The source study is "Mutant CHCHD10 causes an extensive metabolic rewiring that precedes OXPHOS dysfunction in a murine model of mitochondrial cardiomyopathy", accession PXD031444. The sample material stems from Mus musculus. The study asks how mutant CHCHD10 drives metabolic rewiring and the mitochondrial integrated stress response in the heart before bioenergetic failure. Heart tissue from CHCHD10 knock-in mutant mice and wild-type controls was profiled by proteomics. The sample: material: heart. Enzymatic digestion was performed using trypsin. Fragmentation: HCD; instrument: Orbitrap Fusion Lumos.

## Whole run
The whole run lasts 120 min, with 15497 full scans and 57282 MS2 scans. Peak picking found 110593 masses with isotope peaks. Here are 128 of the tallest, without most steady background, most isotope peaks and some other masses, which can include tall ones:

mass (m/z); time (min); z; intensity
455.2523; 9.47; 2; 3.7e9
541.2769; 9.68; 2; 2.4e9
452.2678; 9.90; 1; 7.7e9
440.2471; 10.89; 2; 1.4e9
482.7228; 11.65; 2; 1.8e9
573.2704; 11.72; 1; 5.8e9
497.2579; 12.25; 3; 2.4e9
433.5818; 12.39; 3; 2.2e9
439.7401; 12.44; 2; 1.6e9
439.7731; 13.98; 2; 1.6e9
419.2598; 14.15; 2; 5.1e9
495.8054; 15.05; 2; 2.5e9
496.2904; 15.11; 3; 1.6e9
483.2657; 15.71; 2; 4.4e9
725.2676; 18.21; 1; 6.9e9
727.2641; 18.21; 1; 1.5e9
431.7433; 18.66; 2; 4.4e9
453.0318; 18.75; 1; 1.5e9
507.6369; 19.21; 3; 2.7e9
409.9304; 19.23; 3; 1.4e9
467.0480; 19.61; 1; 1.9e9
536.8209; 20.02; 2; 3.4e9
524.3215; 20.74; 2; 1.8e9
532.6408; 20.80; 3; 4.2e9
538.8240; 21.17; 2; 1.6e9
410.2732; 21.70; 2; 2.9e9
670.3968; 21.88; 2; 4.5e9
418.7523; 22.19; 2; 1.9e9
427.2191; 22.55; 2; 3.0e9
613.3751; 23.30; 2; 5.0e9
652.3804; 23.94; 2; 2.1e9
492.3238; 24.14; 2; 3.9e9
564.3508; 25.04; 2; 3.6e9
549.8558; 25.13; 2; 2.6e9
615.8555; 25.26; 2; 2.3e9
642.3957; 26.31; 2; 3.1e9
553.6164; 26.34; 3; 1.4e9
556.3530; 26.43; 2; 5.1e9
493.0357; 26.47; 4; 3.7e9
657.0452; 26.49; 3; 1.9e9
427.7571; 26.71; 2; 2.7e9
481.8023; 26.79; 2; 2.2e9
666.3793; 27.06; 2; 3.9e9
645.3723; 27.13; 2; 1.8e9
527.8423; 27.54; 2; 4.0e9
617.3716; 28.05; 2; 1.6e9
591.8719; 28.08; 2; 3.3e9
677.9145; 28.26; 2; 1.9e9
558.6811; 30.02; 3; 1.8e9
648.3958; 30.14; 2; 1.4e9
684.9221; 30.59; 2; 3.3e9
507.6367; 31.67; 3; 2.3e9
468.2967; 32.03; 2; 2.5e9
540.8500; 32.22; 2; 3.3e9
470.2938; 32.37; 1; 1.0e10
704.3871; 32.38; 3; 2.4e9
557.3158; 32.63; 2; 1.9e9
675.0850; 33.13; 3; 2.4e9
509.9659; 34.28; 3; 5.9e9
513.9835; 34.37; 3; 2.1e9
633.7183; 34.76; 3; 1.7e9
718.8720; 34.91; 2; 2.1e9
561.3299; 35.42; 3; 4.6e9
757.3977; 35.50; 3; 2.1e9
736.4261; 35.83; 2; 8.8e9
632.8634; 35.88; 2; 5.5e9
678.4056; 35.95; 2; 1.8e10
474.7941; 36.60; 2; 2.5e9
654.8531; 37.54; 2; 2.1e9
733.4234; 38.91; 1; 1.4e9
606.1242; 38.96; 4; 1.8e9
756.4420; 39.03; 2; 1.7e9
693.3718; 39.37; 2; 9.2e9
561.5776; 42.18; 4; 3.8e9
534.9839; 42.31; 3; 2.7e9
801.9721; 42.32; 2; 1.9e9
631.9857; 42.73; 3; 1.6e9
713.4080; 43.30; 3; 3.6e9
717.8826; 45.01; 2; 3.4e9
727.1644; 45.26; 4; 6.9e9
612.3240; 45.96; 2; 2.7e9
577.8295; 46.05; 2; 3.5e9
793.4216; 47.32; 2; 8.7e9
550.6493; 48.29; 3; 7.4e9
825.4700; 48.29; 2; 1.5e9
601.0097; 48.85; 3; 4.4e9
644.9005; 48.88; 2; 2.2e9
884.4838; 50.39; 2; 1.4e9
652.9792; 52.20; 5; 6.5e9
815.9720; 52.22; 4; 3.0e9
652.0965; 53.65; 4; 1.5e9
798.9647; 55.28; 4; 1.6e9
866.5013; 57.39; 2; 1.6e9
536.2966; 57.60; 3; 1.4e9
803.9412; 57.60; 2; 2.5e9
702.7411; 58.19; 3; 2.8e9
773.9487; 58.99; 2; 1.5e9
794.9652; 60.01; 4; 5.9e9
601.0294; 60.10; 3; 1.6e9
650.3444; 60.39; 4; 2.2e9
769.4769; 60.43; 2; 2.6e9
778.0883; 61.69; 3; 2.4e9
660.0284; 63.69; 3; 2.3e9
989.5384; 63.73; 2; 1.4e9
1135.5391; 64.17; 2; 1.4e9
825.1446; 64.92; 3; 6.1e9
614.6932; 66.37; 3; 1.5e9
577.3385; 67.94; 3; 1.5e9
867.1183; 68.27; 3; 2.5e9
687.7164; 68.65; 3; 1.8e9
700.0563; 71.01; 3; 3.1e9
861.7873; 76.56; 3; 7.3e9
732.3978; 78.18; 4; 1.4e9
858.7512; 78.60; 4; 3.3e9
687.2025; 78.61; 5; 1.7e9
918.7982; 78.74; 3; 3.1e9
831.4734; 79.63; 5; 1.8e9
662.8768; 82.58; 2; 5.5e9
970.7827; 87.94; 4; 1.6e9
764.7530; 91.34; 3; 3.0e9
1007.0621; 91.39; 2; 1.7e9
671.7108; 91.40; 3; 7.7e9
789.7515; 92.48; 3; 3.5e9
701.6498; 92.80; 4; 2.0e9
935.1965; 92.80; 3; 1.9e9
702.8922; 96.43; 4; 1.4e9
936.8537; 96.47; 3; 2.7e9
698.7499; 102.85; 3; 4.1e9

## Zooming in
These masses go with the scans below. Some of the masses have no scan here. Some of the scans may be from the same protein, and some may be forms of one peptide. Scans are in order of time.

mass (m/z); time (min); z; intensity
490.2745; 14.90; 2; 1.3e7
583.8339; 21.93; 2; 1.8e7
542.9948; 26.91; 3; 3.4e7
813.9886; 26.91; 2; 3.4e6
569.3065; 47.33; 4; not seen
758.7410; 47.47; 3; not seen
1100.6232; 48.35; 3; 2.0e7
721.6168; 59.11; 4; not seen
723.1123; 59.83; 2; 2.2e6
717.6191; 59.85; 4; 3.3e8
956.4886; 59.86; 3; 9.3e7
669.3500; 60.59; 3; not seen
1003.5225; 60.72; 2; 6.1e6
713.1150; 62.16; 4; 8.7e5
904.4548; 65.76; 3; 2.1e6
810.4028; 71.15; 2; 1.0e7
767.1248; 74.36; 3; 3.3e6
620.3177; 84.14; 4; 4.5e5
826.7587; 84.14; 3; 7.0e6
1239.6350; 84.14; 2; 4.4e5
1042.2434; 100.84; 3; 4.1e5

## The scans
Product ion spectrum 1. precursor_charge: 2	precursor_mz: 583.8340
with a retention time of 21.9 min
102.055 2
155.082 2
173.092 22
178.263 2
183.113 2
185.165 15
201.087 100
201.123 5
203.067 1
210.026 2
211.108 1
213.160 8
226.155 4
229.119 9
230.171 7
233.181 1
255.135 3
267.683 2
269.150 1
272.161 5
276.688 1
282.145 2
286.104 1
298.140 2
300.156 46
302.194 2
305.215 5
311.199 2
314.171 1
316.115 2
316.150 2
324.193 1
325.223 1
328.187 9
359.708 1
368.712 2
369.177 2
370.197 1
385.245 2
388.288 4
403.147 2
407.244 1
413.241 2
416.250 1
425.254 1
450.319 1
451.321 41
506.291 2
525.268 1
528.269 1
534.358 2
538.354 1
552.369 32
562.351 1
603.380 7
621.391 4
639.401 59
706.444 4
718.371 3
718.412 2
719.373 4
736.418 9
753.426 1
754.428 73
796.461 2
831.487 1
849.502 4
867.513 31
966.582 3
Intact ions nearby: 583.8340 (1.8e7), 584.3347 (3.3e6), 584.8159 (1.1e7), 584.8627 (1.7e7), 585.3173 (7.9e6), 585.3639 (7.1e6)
Assignments: 451.321 -> y1+ +K[TMTpro], 552.369 -> y2+ +T, 639.401 -> y3+ +S, 754.428 -> y4+ +D, 867.513 -> y5+ +L, 966.582 -> y6+ +V, 201.087 -> b2+ +AE, 300.156 -> b3+ +V, 413.241 -> b4+ +L, 528.269 -> b5+ +D, 534.358 -> y2-H2O+, 621.391 -> y3-H2O+, 736.418 -> y4-H2O+, 368.712 -> y4-H2O++, 849.502 -> y5-H2O+, 425.254 -> y5-H2O++, 282.145 -> b3-H2O+, 173.092 -> a2+, 272.161 -> a3+, 385.245 -> a4+, 185.165 -> internal VL-CO, 201.123 -> internal EV-CO, 203.067 -> internal DS, 211.108 -> internal EV-H2O, 213.160 -> internal VL, 229.119 -> internal EV, 298.140 -> internal LDS-H2O, 316.150 -> internal LDS, 328.187 -> internal VLD, 102.055 -> imm. E, 305.215 -> intact tag
First choice: AEVLDSTK[TMTpro]
How sure: almost certain

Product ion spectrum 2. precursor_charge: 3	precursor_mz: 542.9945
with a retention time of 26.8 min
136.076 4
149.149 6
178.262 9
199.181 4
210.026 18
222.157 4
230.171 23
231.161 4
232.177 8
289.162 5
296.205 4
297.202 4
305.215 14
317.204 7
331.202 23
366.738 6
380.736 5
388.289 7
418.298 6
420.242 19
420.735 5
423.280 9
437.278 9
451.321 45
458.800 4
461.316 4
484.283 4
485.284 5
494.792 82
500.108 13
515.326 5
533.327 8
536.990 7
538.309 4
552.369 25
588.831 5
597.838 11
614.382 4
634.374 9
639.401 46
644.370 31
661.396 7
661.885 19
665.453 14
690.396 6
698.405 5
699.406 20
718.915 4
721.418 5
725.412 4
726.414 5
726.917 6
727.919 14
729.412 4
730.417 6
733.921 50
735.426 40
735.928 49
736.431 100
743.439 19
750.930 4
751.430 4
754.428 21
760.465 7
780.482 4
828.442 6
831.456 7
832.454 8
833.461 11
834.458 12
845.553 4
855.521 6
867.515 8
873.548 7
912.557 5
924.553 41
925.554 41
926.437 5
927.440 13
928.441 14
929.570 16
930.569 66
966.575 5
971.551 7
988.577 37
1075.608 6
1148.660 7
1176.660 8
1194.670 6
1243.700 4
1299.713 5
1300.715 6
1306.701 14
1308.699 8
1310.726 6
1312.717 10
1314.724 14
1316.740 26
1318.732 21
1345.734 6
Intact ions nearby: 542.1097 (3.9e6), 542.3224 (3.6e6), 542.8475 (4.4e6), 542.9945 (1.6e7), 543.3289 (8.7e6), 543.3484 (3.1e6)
Against scan 1, this peptide measures about 460.31 Da heavier. The peaks in common include scan 1's y1+, y2+, y3+, y4+, y5+ and y6+. Moved by the same mass: scan 1's b2+ to 661.396 (b3+ here), b3+ to 760.465 (b4+ here), b4+ to 873.548 (b5+ here), b5+ to 988.577 (b6+ here).
Assignments: 451.321 -> y1+ +K[TMTpro], 552.369 -> y2+ +T, 639.401 -> y3+ +S, 754.428 -> y4+ +D, 867.515 -> y5+ +L, 966.575 -> y6+ +V, 461.316 -> b1+ +[TMTpro]-R, 231.161 -> b1++, 661.396 -> b3+ +AE, 331.202 -> b3++, 760.465 -> b4+ +V, 380.736 -> b4++, 873.548 -> b5+ +L, 437.278 -> b5++, 988.577 -> b6+ +D, 494.792 -> b6++, 1075.608 -> b7+ +S, 538.309 -> b7++, 1176.660 -> b8+ +T, 588.831 -> b8++, 1148.660 -> y8-H2O+, 515.326 -> b2-NH3+, 644.370 -> b3-NH3+, 743.439 -> b4-NH3+, 971.551 -> b6-NH3+, 845.553 -> a5+, 536.990 -> p-H2O+++, 305.215 -> intact tag
First choice: [TMTpro]-RAEVLDSTK[TMTpro]
How sure: almost certain

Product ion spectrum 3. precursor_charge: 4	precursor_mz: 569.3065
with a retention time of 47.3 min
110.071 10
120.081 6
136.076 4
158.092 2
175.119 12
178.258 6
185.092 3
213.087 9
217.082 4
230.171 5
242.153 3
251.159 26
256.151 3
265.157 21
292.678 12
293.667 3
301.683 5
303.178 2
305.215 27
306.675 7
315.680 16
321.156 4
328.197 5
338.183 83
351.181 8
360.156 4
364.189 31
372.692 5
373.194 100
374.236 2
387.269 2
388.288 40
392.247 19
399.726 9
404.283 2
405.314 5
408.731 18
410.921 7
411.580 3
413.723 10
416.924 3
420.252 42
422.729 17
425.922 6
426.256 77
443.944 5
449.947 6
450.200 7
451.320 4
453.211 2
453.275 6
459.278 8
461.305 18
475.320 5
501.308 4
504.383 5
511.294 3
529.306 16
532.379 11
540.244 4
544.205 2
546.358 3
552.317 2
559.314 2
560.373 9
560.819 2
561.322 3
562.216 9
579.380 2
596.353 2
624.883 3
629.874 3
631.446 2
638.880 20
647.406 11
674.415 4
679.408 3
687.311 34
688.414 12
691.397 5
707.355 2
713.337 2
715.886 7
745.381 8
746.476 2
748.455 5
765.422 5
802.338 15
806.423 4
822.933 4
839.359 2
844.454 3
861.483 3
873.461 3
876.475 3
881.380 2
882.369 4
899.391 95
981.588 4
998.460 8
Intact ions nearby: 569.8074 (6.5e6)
Assignments: 175.119 -> y1+ +R, 338.183 -> y2+ +Y, 453.211 -> y3+ +D, 540.244 -> y4+ +S, 687.311 -> y5+ +F, 802.338 -> y6+ +D, 899.391 -> y7+ +P, 450.200 -> y7++, 998.460 -> y8+ +V, 715.886 -> y9++ +K[TMTpro], 765.422 -> y10++ +V, 822.933 -> y11++ +D, 873.461 -> y12++ +T, 392.247 -> b1+ +[TMTpro]-S, 529.306 -> b2+ +H, 265.157 -> b2++, 315.680 -> b3++ +T, 745.381 -> b4+ +D, 373.194 -> b4++, 844.454 -> b5+ +V, 422.729 -> b5++, 638.880 -> b6++ +K[TMTpro], 426.256 -> b6+++, 688.414 -> b7++ +V, 459.278 -> b7+++, 158.092 -> y1-NH3+, 321.156 -> y2-NH3+, 881.380 -> y7-H2O+, 882.369 -> y7-NH3+, 511.294 -> b2-H2O+, 256.151 -> b2-H2O++, 306.675 -> b3-H2O++, 364.189 -> b4-H2O++, 413.723 -> b5-H2O++, 629.874 -> b6-H2O++, 679.408 -> b7-H2O++, 501.308 -> a2+, 185.092 -> internal PD-CO, 213.087 -> internal PD, 217.082 -> internal TD, 360.156 -> internal PDF, 504.383 -> internal VK[TMTpro]-CO, 532.379 -> internal VK[TMTpro], 562.216 -> internal PDFSD, 631.446 -> internal VK[TMTpro]V, 647.406 -> internal DVK[TMTpro], 746.476 -> internal DVK[TMTpro]V, 748.455 -> internal TDVK[TMTpro], 110.071 -> imm. H, 120.081 -> imm. F, 136.076 -> imm. Y, 305.215 -> intact tag
First choice: [TMTpro]-SHTDVK[TMTpro]VPDFSDYR
How sure: almost certain

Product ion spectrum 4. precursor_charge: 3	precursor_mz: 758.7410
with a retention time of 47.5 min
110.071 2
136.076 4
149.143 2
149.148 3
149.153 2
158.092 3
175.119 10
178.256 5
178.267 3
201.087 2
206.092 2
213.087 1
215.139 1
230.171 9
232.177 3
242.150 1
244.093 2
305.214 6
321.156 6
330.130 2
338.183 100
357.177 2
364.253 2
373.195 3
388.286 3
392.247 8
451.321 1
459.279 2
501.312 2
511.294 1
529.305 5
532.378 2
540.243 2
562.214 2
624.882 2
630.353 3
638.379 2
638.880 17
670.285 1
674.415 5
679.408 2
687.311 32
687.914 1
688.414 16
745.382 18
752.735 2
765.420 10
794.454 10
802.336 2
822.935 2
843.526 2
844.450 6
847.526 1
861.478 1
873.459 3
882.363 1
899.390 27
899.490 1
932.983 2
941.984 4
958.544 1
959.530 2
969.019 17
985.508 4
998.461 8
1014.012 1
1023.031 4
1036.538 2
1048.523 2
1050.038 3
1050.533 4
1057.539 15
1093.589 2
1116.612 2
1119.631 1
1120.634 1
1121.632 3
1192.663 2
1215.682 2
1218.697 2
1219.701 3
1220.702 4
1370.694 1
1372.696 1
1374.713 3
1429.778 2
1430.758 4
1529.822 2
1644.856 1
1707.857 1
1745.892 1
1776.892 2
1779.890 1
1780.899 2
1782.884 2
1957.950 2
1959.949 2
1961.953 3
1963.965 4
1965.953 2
Same neutral mass as scan 3, at another charge and at about the same time. The peaks in common include that scan's y4+, y5+, y6+, y7+, y8+, y10++, y11++ and y12++.
Assignments: 175.119 -> y1+ +R, 338.183 -> y2+ +Y, 540.243 -> y4+ +SD, 687.311 -> y5+ +F, 802.336 -> y6+ +D, 899.390 -> y7+ +P, 998.461 -> y8+ +V, 1430.758 -> y9+ +K[TMTpro], 1529.822 -> y10+ +V, 765.420 -> y10++, 1644.856 -> y11+ +D, 822.935 -> y11++, 1745.892 -> y12+ +T, 873.459 -> y12++, 941.984 -> y13++ +H, 392.247 -> b1+ +[TMTpro]-S, 529.305 -> b2+ +H, 630.353 -> b3+ +T, 745.382 -> b4+ +D, 373.195 -> b4++, 844.450 -> b5+ +V, 638.880 -> b6++ +K[TMTpro], 688.414 -> b7++ +V, 794.454 -> b9++ +PD, 969.019 -> b12++ +FSD, 158.092 -> y1-NH3+, 321.156 -> y2-NH3+, 670.285 -> y5-NH3+, 882.363 -> y7-NH3+, 932.983 -> y13-H2O++, 511.294 -> b2-H2O+, 679.408 -> b7-H2O++, 364.253 -> a1+, 501.312 -> a2+, 752.735 -> p-H2O+++, 213.087 -> internal PD, 532.378 -> internal VK[TMTpro], 562.214 -> internal PDFSD, 110.071 -> imm. H, 136.076 -> imm. Y, 305.214 -> intact tag
First choice: [TMTpro]-SHTDVK[TMTpro]VPDFSDYR
How sure: almost certain

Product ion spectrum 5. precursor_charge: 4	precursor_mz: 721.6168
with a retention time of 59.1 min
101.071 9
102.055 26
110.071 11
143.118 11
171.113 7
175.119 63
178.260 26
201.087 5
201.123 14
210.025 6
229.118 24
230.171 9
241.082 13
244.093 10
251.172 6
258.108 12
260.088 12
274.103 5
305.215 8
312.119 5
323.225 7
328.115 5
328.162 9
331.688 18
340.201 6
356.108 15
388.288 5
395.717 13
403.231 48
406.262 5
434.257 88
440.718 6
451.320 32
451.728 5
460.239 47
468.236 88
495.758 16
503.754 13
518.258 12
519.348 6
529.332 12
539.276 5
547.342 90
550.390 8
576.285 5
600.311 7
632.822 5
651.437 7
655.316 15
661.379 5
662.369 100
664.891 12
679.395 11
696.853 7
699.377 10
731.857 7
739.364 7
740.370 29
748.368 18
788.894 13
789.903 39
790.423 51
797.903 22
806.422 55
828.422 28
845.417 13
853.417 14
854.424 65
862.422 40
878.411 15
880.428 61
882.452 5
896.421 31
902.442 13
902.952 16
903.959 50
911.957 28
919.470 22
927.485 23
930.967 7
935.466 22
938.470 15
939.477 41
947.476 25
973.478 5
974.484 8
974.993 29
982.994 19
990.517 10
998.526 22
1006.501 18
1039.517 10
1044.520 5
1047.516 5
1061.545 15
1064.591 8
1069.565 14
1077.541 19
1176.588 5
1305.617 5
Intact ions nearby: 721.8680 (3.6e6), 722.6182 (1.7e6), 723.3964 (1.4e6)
Assignments: -
First choice: no reliable match

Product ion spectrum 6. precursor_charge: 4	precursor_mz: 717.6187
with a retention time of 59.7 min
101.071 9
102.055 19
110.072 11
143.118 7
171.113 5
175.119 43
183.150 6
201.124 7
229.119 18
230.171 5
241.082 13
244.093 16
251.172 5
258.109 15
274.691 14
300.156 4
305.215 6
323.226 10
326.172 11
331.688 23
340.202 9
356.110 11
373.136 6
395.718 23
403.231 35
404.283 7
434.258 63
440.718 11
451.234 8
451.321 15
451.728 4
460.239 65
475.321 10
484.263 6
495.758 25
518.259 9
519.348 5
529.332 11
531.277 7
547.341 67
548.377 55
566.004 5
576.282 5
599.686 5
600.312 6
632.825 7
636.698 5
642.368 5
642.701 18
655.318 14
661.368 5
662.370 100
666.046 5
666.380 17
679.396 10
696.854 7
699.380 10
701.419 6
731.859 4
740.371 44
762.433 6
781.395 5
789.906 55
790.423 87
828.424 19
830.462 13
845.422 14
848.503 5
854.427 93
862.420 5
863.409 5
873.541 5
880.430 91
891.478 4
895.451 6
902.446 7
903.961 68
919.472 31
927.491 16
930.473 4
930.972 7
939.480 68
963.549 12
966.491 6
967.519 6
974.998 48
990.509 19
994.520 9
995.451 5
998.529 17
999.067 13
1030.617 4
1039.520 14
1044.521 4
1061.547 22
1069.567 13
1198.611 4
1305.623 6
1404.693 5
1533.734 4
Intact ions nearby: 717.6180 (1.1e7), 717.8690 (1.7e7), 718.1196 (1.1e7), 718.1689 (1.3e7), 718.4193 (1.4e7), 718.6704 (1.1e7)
Assignments: 175.119 -> y1+ +R, 403.231 -> y3+ +LD, 518.259 -> y4+ +D, 655.318 -> y5+ +H, 880.430 -> y7+ +PQ, 440.718 -> y7++, 995.451 -> y8+ +D, 576.282 -> y9++ +R, 632.825 -> y10++ +L, 696.854 -> y11++ +Q, 740.371 -> y12++ +S, 789.906 -> y13++ +V, 854.427 -> y14++ +E, 903.961 -> y15++ +V, 939.480 -> y16++ +A, 974.998 -> y17++ +A, 1039.520 -> y18++ +E, 434.258 -> b1+ +[TMTpro]-E, 547.341 -> b2+ +I, 662.370 -> b3+ +D, 790.423 -> b4+ +Q, 919.472 -> b5+ +E, 990.509 -> b6+ +A, 1061.547 -> b7+ +A, 994.520 -> b15++, 862.420 -> y7-H2O+, 863.409 -> y7-NH3+, 731.859 -> y12-NH3++, 781.395 -> y13-NH3++, 845.422 -> y14-H2O++, 895.451 -> y15-NH3++, 930.473 -> y16-H2O++, 930.972 -> y16-NH3++, 966.491 -> y17-NH3++, 529.332 -> b2-H2O+, 902.446 -> b5-NH3+, 1044.521 -> b7-NH3+, 519.348 -> a2+, 762.433 -> a4+, 891.478 -> a5+, 143.118 -> internal AV-CO, 171.113 -> internal AV, 201.124 -> internal ID-CO, 229.119 -> internal ID, 244.093 -> internal DQ, 258.109 -> internal QE, 300.156 -> internal AVE, 373.136 -> internal DQE, 101.071 -> imm. Q, 102.055 -> imm. E, 110.072 -> imm. H, 305.215 -> intact tag
First choice: [TMTpro]-EIDQEAAVEVSQLRDPQHDLDR
How sure: almost certain

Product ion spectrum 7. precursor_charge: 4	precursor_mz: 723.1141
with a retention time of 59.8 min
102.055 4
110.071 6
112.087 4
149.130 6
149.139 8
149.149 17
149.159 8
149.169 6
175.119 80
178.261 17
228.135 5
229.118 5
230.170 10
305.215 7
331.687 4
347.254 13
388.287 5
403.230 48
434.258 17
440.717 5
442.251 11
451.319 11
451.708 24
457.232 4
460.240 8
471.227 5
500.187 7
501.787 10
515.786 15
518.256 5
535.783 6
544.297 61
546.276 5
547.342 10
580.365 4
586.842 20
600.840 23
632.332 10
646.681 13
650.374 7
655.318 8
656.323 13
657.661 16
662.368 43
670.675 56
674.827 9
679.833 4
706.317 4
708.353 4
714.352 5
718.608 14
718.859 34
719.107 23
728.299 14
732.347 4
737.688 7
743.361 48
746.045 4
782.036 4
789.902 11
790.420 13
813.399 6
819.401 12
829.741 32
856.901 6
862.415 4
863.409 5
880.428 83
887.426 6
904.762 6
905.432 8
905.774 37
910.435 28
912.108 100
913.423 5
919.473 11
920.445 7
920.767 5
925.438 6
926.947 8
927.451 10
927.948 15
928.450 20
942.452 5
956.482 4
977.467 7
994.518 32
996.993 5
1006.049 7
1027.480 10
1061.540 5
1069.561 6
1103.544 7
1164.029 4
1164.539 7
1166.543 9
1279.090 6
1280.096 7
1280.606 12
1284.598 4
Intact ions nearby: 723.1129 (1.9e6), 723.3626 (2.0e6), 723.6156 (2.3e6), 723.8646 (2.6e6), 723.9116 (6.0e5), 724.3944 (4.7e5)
Against scan 6, this peptide measures about 21.98 Da heavier. Shared peaks include scan 6's b7+, y1+, y3+, y4+, y5+, y7+, y7++ and y13++.
Assignments: 175.119 -> y1+ +R, 403.230 -> y3+ +LD, 518.256 -> y4+ +D, 655.318 -> y5+ +H, 880.428 -> y7+ +PQ, 440.717 -> y7++, 789.902 -> y13++, 657.661 -> y17+++, 743.361 -> y19+++ +QE, 819.401 -> y21+++ +ID, 434.258 -> b1+ +[TMTpro]-E, 547.342 -> b2+ +I, 662.368 -> b3+ +D, 790.420 -> b4+ +Q, 919.473 -> b5+ +E, 1061.540 -> b7+ +AA, 829.741 -> b19+++, 905.774 -> b21+++ +LD, 862.415 -> y7-H2O+, 863.409 -> y7-NH3+, 856.901 -> y14-NH3++, 977.467 -> y17-NH3++, 996.993 -> b15-NH3++, 718.608 -> p-H2O++++, 718.859 -> p-NH3++++, 706.317 -> internal PQHDLD, 102.055 -> imm. E, 110.071 -> imm. H, 112.087 -> imm. R-NH3, 305.215 -> intact tag, 719.107 -> p-NH3++++ 13C
First choice: [TMTpro]-EIDQEAAVEVSQLRDPQHDLDR with a sodium ion in place of a proton (+21.982 Da); the site is not settled
How sure: highly likely

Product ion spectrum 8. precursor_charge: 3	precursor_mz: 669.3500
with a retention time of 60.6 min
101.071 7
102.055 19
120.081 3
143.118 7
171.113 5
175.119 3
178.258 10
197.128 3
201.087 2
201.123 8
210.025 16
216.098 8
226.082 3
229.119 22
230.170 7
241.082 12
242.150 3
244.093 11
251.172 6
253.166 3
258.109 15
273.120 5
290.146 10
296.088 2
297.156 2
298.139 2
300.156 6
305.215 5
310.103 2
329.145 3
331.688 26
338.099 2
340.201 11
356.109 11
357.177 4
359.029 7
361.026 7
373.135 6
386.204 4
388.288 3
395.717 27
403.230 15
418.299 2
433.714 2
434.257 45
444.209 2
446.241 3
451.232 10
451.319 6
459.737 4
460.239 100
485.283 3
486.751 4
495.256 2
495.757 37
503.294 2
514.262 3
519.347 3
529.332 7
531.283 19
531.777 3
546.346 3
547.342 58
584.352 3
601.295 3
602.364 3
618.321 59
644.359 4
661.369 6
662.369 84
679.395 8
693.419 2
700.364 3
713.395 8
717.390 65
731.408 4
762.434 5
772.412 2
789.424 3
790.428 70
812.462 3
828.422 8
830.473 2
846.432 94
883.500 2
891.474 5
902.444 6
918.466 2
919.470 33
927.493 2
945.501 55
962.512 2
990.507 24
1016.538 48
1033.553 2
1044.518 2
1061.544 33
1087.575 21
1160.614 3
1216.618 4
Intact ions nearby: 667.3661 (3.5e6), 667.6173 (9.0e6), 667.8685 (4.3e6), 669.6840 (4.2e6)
Compared with scan 6, this peptide measures about 861.42 Da lighter. Recurring here: scan 6's b1+, b2+, b3+, b4+, b5+, b6+ and b7+.
Assignments: 290.146 -> y2+ +RD, 403.230 -> y3+ +L, 618.321 -> y5+ +SQ, 717.390 -> y6+ +V, 846.432 -> y7+ +E, 945.501 -> y8+ +V, 1016.538 -> y9+ +A, 1087.575 -> y10+ +A, 1216.618 -> y11+ +E, 434.257 -> b1+ +[TMTpro]-E, 547.342 -> b2+ +I, 662.369 -> b3+ +D, 790.428 -> b4+ +Q, 919.470 -> b5+ +E, 990.507 -> b6+ +A, 1061.544 -> b7+ +A, 1160.614 -> b8+ +V, 273.120 -> y2-NH3+, 386.204 -> y3-NH3+, 514.262 -> y4-NH3+, 601.295 -> y5-NH3+, 700.364 -> y6-NH3+, 828.422 -> y7-H2O+, 927.493 -> y8-H2O+, 529.332 -> b2-H2O+, 644.359 -> b3-H2O+, 772.412 -> b4-H2O+, 902.444 -> b5-NH3+, 1044.518 -> b7-NH3+, 519.347 -> a2+, 762.434 -> a4+, 891.474 -> a5+, 962.512 -> a6+, 1033.553 -> a7+, 143.118 -> internal AV-CO, 171.113 -> internal AV, 201.087 -> internal EA, 201.123 -> internal ID-CO, 216.098 -> internal SQ, 229.119 -> internal ID, 242.150 -> internal QL, 244.093 -> internal DQ, 258.109 -> internal QE, 300.156 -> internal AVE, 329.145 -> internal QEA, 357.177 -> internal IDQ, 373.135 -> internal DQE, 444.209 -> internal EVSQ, 485.283 -> internal SQLR, 101.071 -> imm. Q, 102.055 -> imm. E, 305.215 -> intact tag
First choice: [TMTpro]-EIDQEAAVEVSQLRD
How sure: almost certain

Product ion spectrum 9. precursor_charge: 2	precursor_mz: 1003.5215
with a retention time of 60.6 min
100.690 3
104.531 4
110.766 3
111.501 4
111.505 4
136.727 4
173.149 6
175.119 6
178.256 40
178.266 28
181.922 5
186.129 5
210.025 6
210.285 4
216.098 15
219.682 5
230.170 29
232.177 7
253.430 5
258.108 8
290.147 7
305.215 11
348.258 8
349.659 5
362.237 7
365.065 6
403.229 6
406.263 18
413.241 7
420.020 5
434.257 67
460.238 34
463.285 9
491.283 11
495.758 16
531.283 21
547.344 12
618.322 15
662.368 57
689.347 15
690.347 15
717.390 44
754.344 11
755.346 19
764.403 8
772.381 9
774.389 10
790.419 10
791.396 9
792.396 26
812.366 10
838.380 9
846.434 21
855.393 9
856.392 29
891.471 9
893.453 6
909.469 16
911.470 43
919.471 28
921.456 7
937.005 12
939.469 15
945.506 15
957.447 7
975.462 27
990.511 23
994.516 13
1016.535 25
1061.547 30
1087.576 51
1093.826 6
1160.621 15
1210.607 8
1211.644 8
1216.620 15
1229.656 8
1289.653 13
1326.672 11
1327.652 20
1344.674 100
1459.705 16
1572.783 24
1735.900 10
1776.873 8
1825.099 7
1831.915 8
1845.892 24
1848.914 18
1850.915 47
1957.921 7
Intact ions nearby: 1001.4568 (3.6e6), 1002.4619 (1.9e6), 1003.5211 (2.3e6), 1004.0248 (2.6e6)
The same neutral mass as scan 8, in a different charge state and at about the same time. Shared peaks include that scan's y3+, y5+, y6+, y7+, y8+, y9+, y10+ and y11+.
Assignments: 290.147 -> y2+ +RD, 403.229 -> y3+ +L, 531.283 -> y4+ +Q, 618.322 -> y5+ +S, 717.390 -> y6+ +V, 846.434 -> y7+ +E, 945.506 -> y8+ +V, 1016.535 -> y9+ +A, 1087.576 -> y10+ +A, 1216.620 -> y11+ +E, 1344.674 -> y12+ +Q, 1459.705 -> y13+ +D, 1572.783 -> y14+ +I, 434.257 -> b1+ +[TMTpro]-E, 547.344 -> b2+ +I, 662.368 -> b3+ +D, 790.419 -> b4+ +Q, 919.471 -> b5+ +E, 990.511 -> b6+ +A, 1061.547 -> b7+ +A, 1160.621 -> b8+ +V, 1289.653 -> b9+ +E, 937.005 -> b14++, 1326.672 -> y12-H2O+, 1327.652 -> y12-NH3+, 406.263 -> a1+, 891.471 -> a5+, 994.516 -> p-H2O++, 216.098 -> internal SQ, 258.108 -> internal QE, 305.215 -> intact tag
First choice: [TMTpro]-EIDQEAAVEVSQLRD
How sure: almost certain

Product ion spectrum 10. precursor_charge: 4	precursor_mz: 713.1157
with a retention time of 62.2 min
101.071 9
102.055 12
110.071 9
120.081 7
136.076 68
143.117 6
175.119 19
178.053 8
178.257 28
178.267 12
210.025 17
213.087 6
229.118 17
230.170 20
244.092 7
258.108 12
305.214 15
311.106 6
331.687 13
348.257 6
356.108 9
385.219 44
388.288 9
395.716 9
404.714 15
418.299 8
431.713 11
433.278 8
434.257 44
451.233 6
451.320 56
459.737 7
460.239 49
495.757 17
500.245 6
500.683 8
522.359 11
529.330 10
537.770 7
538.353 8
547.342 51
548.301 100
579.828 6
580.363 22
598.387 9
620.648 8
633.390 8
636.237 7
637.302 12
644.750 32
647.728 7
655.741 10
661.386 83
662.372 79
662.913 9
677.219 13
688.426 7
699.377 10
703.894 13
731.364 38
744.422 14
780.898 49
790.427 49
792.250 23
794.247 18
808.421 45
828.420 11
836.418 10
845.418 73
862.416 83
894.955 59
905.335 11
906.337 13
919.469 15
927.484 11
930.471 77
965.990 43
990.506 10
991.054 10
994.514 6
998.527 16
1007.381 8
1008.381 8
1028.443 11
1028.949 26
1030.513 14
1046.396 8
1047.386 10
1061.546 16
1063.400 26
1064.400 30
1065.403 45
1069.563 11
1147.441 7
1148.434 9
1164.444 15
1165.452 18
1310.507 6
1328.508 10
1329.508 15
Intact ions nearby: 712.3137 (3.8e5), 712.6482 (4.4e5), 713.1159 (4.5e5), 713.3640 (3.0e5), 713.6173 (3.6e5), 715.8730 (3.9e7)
Against scan 6, this peptide measures about 18.01 Da lighter. Shared peaks include scan 6's b2+, b3+, b4+, b5+, b6+, b7+, b15++ and y1+. Shifted by that mass, divided by the ion's charge: scan 6's y3+ to 385.219, y4+ to 500.245, y5+ to 637.302, y7+ to 862.416, y7++ to 431.713.
Assignments: 175.119 -> y1+ +R, 385.219 -> y3+ +LD[Dehydrated], 500.245 -> y4+ +D, 637.302 -> y5+ +H, 862.416 -> y7+ +PQ, 431.713 -> y7++, 731.364 -> y12++, 780.898 -> y13++ +V, 845.418 -> y14++ +E, 894.955 -> y15++ +V, 930.471 -> y16++ +A, 620.648 -> y16+++, 965.990 -> y17++ +A, 1030.513 -> y18++ +E, 434.257 -> b1+ +[TMTpro]-E, 547.342 -> b2+ +I, 662.372 -> b3+ +D, 790.427 -> b4+ +Q, 919.469 -> b5+ +E, 990.506 -> b6+ +A, 1061.546 -> b7+ +A, 994.514 -> b15++, 836.418 -> y14-H2O++, 529.330 -> b2-H2O+, 101.071 -> imm. Q, 102.055 -> imm. E, 110.071 -> imm. H, 305.214 -> intact tag
First choice: [TMTpro]-EIDQEAAVEVSQLRDPQHDLD[Dehydrated]R
How sure: highly likely

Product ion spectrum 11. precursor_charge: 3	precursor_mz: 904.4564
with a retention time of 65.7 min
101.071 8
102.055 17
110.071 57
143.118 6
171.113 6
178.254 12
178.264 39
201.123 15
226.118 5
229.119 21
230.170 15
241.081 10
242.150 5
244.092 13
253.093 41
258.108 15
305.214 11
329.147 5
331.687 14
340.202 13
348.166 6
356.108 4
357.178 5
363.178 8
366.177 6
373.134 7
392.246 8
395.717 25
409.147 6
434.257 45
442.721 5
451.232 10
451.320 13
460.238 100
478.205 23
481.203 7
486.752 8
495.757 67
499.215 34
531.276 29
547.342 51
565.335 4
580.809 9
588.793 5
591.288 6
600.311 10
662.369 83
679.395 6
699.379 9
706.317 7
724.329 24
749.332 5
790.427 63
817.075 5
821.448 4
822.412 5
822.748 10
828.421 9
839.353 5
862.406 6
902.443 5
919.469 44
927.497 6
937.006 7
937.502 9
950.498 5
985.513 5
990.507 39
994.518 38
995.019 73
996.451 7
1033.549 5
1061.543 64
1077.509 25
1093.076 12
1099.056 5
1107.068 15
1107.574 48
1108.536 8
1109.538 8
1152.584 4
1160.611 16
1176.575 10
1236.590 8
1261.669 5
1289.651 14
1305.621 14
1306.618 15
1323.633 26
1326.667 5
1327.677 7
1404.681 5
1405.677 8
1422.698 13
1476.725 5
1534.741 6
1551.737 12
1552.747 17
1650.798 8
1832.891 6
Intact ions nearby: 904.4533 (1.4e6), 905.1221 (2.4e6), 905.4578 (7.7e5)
Compared with scan 6, the neutral mass is about 156.10 Da lighter. The peaks in common include scan 6's b1+, b2+, b3+, b4+, b5+, b6+, b7+ and b15++. Shifted by that mass: scan 6's y5+ to 499.215 (y4+ here), y7+ to 724.329 (y6+ here), y8+ to 839.353 (y7+ here).
Assignments: 499.215 -> y4+, 724.329 -> y6+ +PQ, 839.353 -> y7+ +D, 1108.536 -> y9+ +LR, 1236.590 -> y10+ +Q, 1323.633 -> y11+ +S, 1422.698 -> y12+ +V, 1551.737 -> y13+ +E, 1650.798 -> y14+ +V, 434.257 -> b1+ +[TMTpro]-E, 547.342 -> b2+ +I, 662.369 -> b3+ +D, 790.427 -> b4+ +Q, 919.469 -> b5+ +E, 990.507 -> b6+ +A, 1061.543 -> b7+ +A, 1160.611 -> b8+ +V, 1289.651 -> b9+ +E, 937.006 -> b14++, 994.518 -> b15++ +D, 1107.068 -> b17++ +PQ, 229.119 -> y2-H2O+, 481.203 -> y4-H2O+, 706.317 -> y6-H2O+, 1305.621 -> y11-H2O+, 1404.681 -> y12-H2O+, 1405.677 -> y12-NH3+, 902.443 -> b5-NH3+, 985.513 -> b15-H2O++, 1033.549 -> a7+, 143.118 -> internal AV-CO, 171.113 -> internal AV, 226.118 -> internal PQ, 242.150 -> internal QL, 244.092 -> internal DQ, 253.093 -> internal HD, 258.108 -> internal QE, 329.147 -> internal QEA, 357.178 -> internal IDQ, 363.178 -> internal PQH, 366.177 -> internal HDL, 373.134 -> internal DQE, 478.205 -> internal DPQH, 591.288 -> internal PQHDL, 101.071 -> imm. Q, 102.055 -> imm. E, 110.071 -> imm. H, 305.214 -> intact tag, 937.502 -> b14++ 13C, 995.019 -> b15++ 13C, 1109.538 -> y9+ 13C, 1306.618 -> y11-H2O+ 13C, 1552.747 -> y13+ 13C
First choice: [TMTpro]-EIDQEAAVEVSQLRDPQHDLD
How sure: almost certain

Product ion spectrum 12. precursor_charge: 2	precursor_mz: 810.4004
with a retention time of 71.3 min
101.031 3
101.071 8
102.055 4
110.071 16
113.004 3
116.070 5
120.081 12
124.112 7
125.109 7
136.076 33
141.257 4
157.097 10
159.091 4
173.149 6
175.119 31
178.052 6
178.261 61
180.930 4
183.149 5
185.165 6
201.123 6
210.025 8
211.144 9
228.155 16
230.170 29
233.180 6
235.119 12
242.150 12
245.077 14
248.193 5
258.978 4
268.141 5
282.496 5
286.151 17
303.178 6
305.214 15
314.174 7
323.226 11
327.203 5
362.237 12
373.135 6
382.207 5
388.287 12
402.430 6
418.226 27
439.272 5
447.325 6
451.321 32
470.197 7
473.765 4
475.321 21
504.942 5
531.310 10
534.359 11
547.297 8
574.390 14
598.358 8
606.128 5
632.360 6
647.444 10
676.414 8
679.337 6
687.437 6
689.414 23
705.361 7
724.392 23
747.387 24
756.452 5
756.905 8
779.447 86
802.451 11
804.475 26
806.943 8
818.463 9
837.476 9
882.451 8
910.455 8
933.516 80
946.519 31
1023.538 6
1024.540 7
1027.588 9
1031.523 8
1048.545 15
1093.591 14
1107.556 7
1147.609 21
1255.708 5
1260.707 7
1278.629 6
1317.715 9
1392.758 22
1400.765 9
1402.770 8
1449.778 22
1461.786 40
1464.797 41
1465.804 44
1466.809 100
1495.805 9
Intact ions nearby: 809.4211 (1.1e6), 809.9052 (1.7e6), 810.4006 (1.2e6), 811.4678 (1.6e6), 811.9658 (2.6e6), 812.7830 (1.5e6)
Assignments: -
First choice: unassigned

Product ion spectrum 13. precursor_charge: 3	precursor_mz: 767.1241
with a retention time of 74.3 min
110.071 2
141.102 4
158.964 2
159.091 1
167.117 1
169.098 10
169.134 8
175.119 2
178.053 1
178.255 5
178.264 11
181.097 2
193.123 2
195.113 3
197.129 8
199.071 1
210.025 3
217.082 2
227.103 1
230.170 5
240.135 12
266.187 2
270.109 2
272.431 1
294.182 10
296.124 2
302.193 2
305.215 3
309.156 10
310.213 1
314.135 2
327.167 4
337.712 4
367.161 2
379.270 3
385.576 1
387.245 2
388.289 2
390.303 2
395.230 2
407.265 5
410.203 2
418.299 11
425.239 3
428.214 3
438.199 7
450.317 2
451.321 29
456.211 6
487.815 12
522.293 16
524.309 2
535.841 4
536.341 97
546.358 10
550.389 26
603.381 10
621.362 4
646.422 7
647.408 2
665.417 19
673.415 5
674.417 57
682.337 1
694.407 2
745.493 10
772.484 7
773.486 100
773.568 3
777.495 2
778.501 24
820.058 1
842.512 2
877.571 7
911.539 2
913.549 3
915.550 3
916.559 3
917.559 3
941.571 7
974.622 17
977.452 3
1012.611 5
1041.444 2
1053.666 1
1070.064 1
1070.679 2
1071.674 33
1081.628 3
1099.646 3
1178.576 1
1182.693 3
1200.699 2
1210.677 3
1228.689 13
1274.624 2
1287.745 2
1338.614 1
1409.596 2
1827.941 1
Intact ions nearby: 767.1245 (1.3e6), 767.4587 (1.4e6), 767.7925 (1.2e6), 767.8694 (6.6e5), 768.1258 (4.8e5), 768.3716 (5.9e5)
Assignments: 451.321 -> y1+ +K[TMTpro], 550.389 -> y2+ +V, 665.417 -> y3+ +D, 778.501 -> y4+ +L, 877.571 -> y5+ +V, 974.622 -> y6+ +P, 487.815 -> y6++, 1071.674 -> y7+ +P, 536.341 -> y7++, 1287.745 -> y9+ +SE, 418.299 -> b1+ +[TMTpro]-L, 546.358 -> b2+ +Q, 603.381 -> b3+ +G, 674.417 -> b4+ +A, 773.486 -> b5+ +V, 941.571 -> b7+ +PA, 1012.611 -> b8+ +A, 1099.646 -> b9+ +S, 1228.689 -> b10+ +E, 647.408 -> y3-H2O+, 1053.666 -> y7-H2O+, 1081.628 -> b9-H2O+, 1210.677 -> b10-H2O+, 390.303 -> a1+, 646.422 -> a4+, 745.493 -> a5+, 1200.699 -> a10+, 141.102 -> internal PA-CO, 167.117 -> internal PP-CO, 169.098 -> internal PA, 169.134 -> internal VP-CO, 195.113 -> internal PP, 197.129 -> internal VP, 199.071 -> internal SE-H2O, 217.082 -> internal SE, 227.103 -> internal EP, 240.135 -> internal PAA, 294.182 -> internal PPV, 296.124 -> internal SEP-H2O, 310.213 -> internal PVL, 314.135 -> internal SEP, 327.167 -> internal PAAS, 407.265 -> internal PPVL, 425.239 -> internal PVLD, 456.211 -> internal PAASE, 522.293 -> internal PPVLD, 524.309 -> internal PVLDV, 621.362 -> internal PPVLDV, 305.215 -> intact tag
First choice: [TMTpro]-LQGAVPAASEPPVLDVK[TMTpro]
How sure: almost certain

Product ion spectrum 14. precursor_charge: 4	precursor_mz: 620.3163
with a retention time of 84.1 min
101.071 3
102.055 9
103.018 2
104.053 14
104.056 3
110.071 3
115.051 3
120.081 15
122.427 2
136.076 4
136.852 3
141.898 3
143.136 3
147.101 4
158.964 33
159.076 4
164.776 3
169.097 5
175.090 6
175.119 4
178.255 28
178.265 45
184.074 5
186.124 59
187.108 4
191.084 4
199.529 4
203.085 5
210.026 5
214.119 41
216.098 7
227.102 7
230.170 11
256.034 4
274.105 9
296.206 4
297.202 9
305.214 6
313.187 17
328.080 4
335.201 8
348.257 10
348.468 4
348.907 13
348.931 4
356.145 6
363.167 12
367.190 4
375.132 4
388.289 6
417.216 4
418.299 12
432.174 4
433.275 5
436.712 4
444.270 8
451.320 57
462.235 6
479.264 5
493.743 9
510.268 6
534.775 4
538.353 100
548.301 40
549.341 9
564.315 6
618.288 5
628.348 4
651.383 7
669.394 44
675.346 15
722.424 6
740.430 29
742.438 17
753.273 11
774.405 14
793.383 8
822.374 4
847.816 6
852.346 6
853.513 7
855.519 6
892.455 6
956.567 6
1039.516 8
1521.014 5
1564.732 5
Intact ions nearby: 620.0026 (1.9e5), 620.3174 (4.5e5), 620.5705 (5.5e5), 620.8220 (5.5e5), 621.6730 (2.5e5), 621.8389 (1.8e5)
Assignments: 451.320 -> y1+ +K[TMTpro], 538.353 -> y2+ +S, 669.394 -> y3+ +M, 335.201 -> y3++, 740.430 -> y4+ +A, 853.513 -> y5+ +L, 214.119 -> b2+ +NV, 313.187 -> b3+ +V, 675.346 -> b6+ +SQF, 651.383 -> y3-H2O+, 722.424 -> y4-H2O+, 510.268 -> b5-H2O+, 186.124 -> a2+, 159.076 -> internal SA, 169.097 -> internal VS-H2O, 175.090 -> internal AM-CO, 187.108 -> internal VS, 203.085 -> internal AM, 216.098 -> internal SQ, 274.105 -> internal SAD, 363.167 -> internal SQF, 462.235 -> internal VSQF, 101.071 -> imm. Q, 104.053 -> imm. M, 120.081 -> imm. F, 305.214 -> intact tag
First choice: NVVSQFVSSM[Oxidation]SASADVLAMSK[TMTpro]
How sure: highly likely

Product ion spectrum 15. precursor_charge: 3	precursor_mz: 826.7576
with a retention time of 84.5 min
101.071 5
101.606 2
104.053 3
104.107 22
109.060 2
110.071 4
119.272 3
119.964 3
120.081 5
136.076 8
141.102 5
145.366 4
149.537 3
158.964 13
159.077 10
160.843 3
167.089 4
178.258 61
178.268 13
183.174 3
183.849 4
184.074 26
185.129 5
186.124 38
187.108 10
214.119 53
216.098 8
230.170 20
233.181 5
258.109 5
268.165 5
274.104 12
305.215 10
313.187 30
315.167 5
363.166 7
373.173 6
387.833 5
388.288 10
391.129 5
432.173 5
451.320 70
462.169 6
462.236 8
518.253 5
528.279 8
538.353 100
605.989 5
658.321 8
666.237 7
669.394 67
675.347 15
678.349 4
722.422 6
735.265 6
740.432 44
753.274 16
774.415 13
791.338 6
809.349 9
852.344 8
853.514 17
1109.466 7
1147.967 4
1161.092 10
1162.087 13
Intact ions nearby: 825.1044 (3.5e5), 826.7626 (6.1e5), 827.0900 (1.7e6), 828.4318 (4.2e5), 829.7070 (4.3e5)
Same neutral mass as scan 14, in a different charge state and at about the same time. The peaks in common include that scan's b2+, b3+, b6+, y1+, y2+, y3+, y4+ and y5+.
Assignments: 451.320 -> y1+ +K[TMTpro], 538.353 -> y2+ +S, 669.394 -> y3+ +M, 740.432 -> y4+ +A, 853.514 -> y5+ +L, 214.119 -> b2+ +NV, 313.187 -> b3+ +V, 528.279 -> b5+ +SQ, 675.347 -> b6+ +F, 774.415 -> b7+ +V, 722.422 -> y4-H2O+, 658.321 -> b6-NH3+, 186.124 -> a2+, 159.077 -> internal SA, 185.129 -> internal LA, 187.108 -> internal VS, 216.098 -> internal SQ, 274.104 -> internal SAD, 315.167 -> internal VSQ, 363.166 -> internal SQF, 373.173 -> internal SADV, 462.236 -> internal VSQF, 101.071 -> imm. Q, 104.053 -> imm. M, 120.081 -> imm. F, 305.215 -> intact tag
First choice: NVVSQFVSSM[Oxidation]SASADVLAMSK[TMTpro]
How sure: almost certain

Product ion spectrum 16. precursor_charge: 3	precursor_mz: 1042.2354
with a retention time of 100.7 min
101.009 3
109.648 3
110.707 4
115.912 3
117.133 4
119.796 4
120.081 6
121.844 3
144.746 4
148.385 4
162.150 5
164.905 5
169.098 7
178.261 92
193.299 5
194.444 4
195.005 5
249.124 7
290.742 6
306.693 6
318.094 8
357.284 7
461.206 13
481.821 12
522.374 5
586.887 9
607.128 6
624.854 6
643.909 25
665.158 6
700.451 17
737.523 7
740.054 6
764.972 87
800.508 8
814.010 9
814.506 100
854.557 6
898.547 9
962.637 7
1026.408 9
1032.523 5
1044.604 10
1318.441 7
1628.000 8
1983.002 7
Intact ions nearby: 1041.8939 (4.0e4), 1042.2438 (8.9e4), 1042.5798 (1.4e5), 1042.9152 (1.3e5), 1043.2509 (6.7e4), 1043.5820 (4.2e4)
Assignments: 737.523 -> b1+ +[TMTpro]-K[TMTpro], 962.637 -> b4+ +GPA, 481.821 -> b4++, 586.887 -> b6++ +PL, 643.909 -> b7++ +N, 700.451 -> b8++ +L, 764.972 -> b9++ +E, 1628.000 -> b10+ +V, 814.506 -> b10++, 898.547 -> b12++ +PA, 1044.604 -> b14++ +YE, 169.098 -> internal PA, 249.124 -> internal FT, 318.094 -> internal SDD, 461.206 -> internal PAYE, 120.081 -> imm. F
First choice: [TMTpro]-K[TMTpro]GPAPLNLEVPAYEFTSDDVVVVG
How sure: highly likely

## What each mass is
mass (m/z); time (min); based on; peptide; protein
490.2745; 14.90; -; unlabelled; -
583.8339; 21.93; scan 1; AEVLDSTK[TMTpro]; Uqcrfs1
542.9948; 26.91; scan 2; [TMTpro]-RAEVLDSTK[TMTpro]; Uqcrfs1
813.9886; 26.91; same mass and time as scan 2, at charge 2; [TMTpro]-RAEVLDSTK[TMTpro]; Uqcrfs1
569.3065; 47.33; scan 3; [TMTpro]-SHTDVK[TMTpro]VPDFSDYR; Uqcrfs1
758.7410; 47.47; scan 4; [TMTpro]-SHTDVK[TMTpro]VPDFSDYR; Uqcrfs1
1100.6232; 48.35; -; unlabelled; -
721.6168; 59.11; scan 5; unlabelled; -
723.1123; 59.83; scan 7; [TMTpro]-EIDQEAAVEVSQLRDPQHDLDR and a sodium ion in place of a proton (+21.982 Da), position not fixed by the fragments; Uqcrfs1
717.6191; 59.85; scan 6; [TMTpro]-EIDQEAAVEVSQLRDPQHDLDR; Uqcrfs1
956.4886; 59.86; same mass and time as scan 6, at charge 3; [TMTpro]-EIDQEAAVEVSQLRDPQHDLDR; Uqcrfs1
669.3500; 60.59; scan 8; [TMTpro]-EIDQEAAVEVSQLRD; Uqcrfs1
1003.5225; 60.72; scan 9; [TMTpro]-EIDQEAAVEVSQLRD; Uqcrfs1
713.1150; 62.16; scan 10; [TMTpro]-EIDQEAAVEVSQLRDPQHDLD[Dehydrated]R; Uqcrfs1
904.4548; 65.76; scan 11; [TMTpro]-EIDQEAAVEVSQLRDPQHDLD; Uqcrfs1
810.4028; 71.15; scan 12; unlabelled; -
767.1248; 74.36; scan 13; [TMTpro]-LQGAVPAASEPPVLDVK[TMTpro]; Uqcrfs1
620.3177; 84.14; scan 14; NVVSQFVSSM[Oxidation]SASADVLAMSK[TMTpro]; Uqcrfs1
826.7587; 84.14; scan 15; NVVSQFVSSM[Oxidation]SASADVLAMSK[TMTpro]; Uqcrfs1
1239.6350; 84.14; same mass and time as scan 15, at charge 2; NVVSQFVSSM[Oxidation]SASADVLAMSK[TMTpro]; Uqcrfs1
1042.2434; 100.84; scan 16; [TMTpro]-K[TMTpro]GPAPLNLEVPAYEFTSDDVVVVG; Uqcrfs1

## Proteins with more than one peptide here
- Scans 1, 2, 3, 4, 6, 7, 8, 9, 10, 11, 13, 14, 15 and 16: 9 peptides of Cytochrome b-c1 complex subunit Rieske, mitochondrial (Uqcrfs1, Q9CR68). These scans cover residues 30-46, 79-101, 131-151, 183-204 and 251-274 of its 274 residues.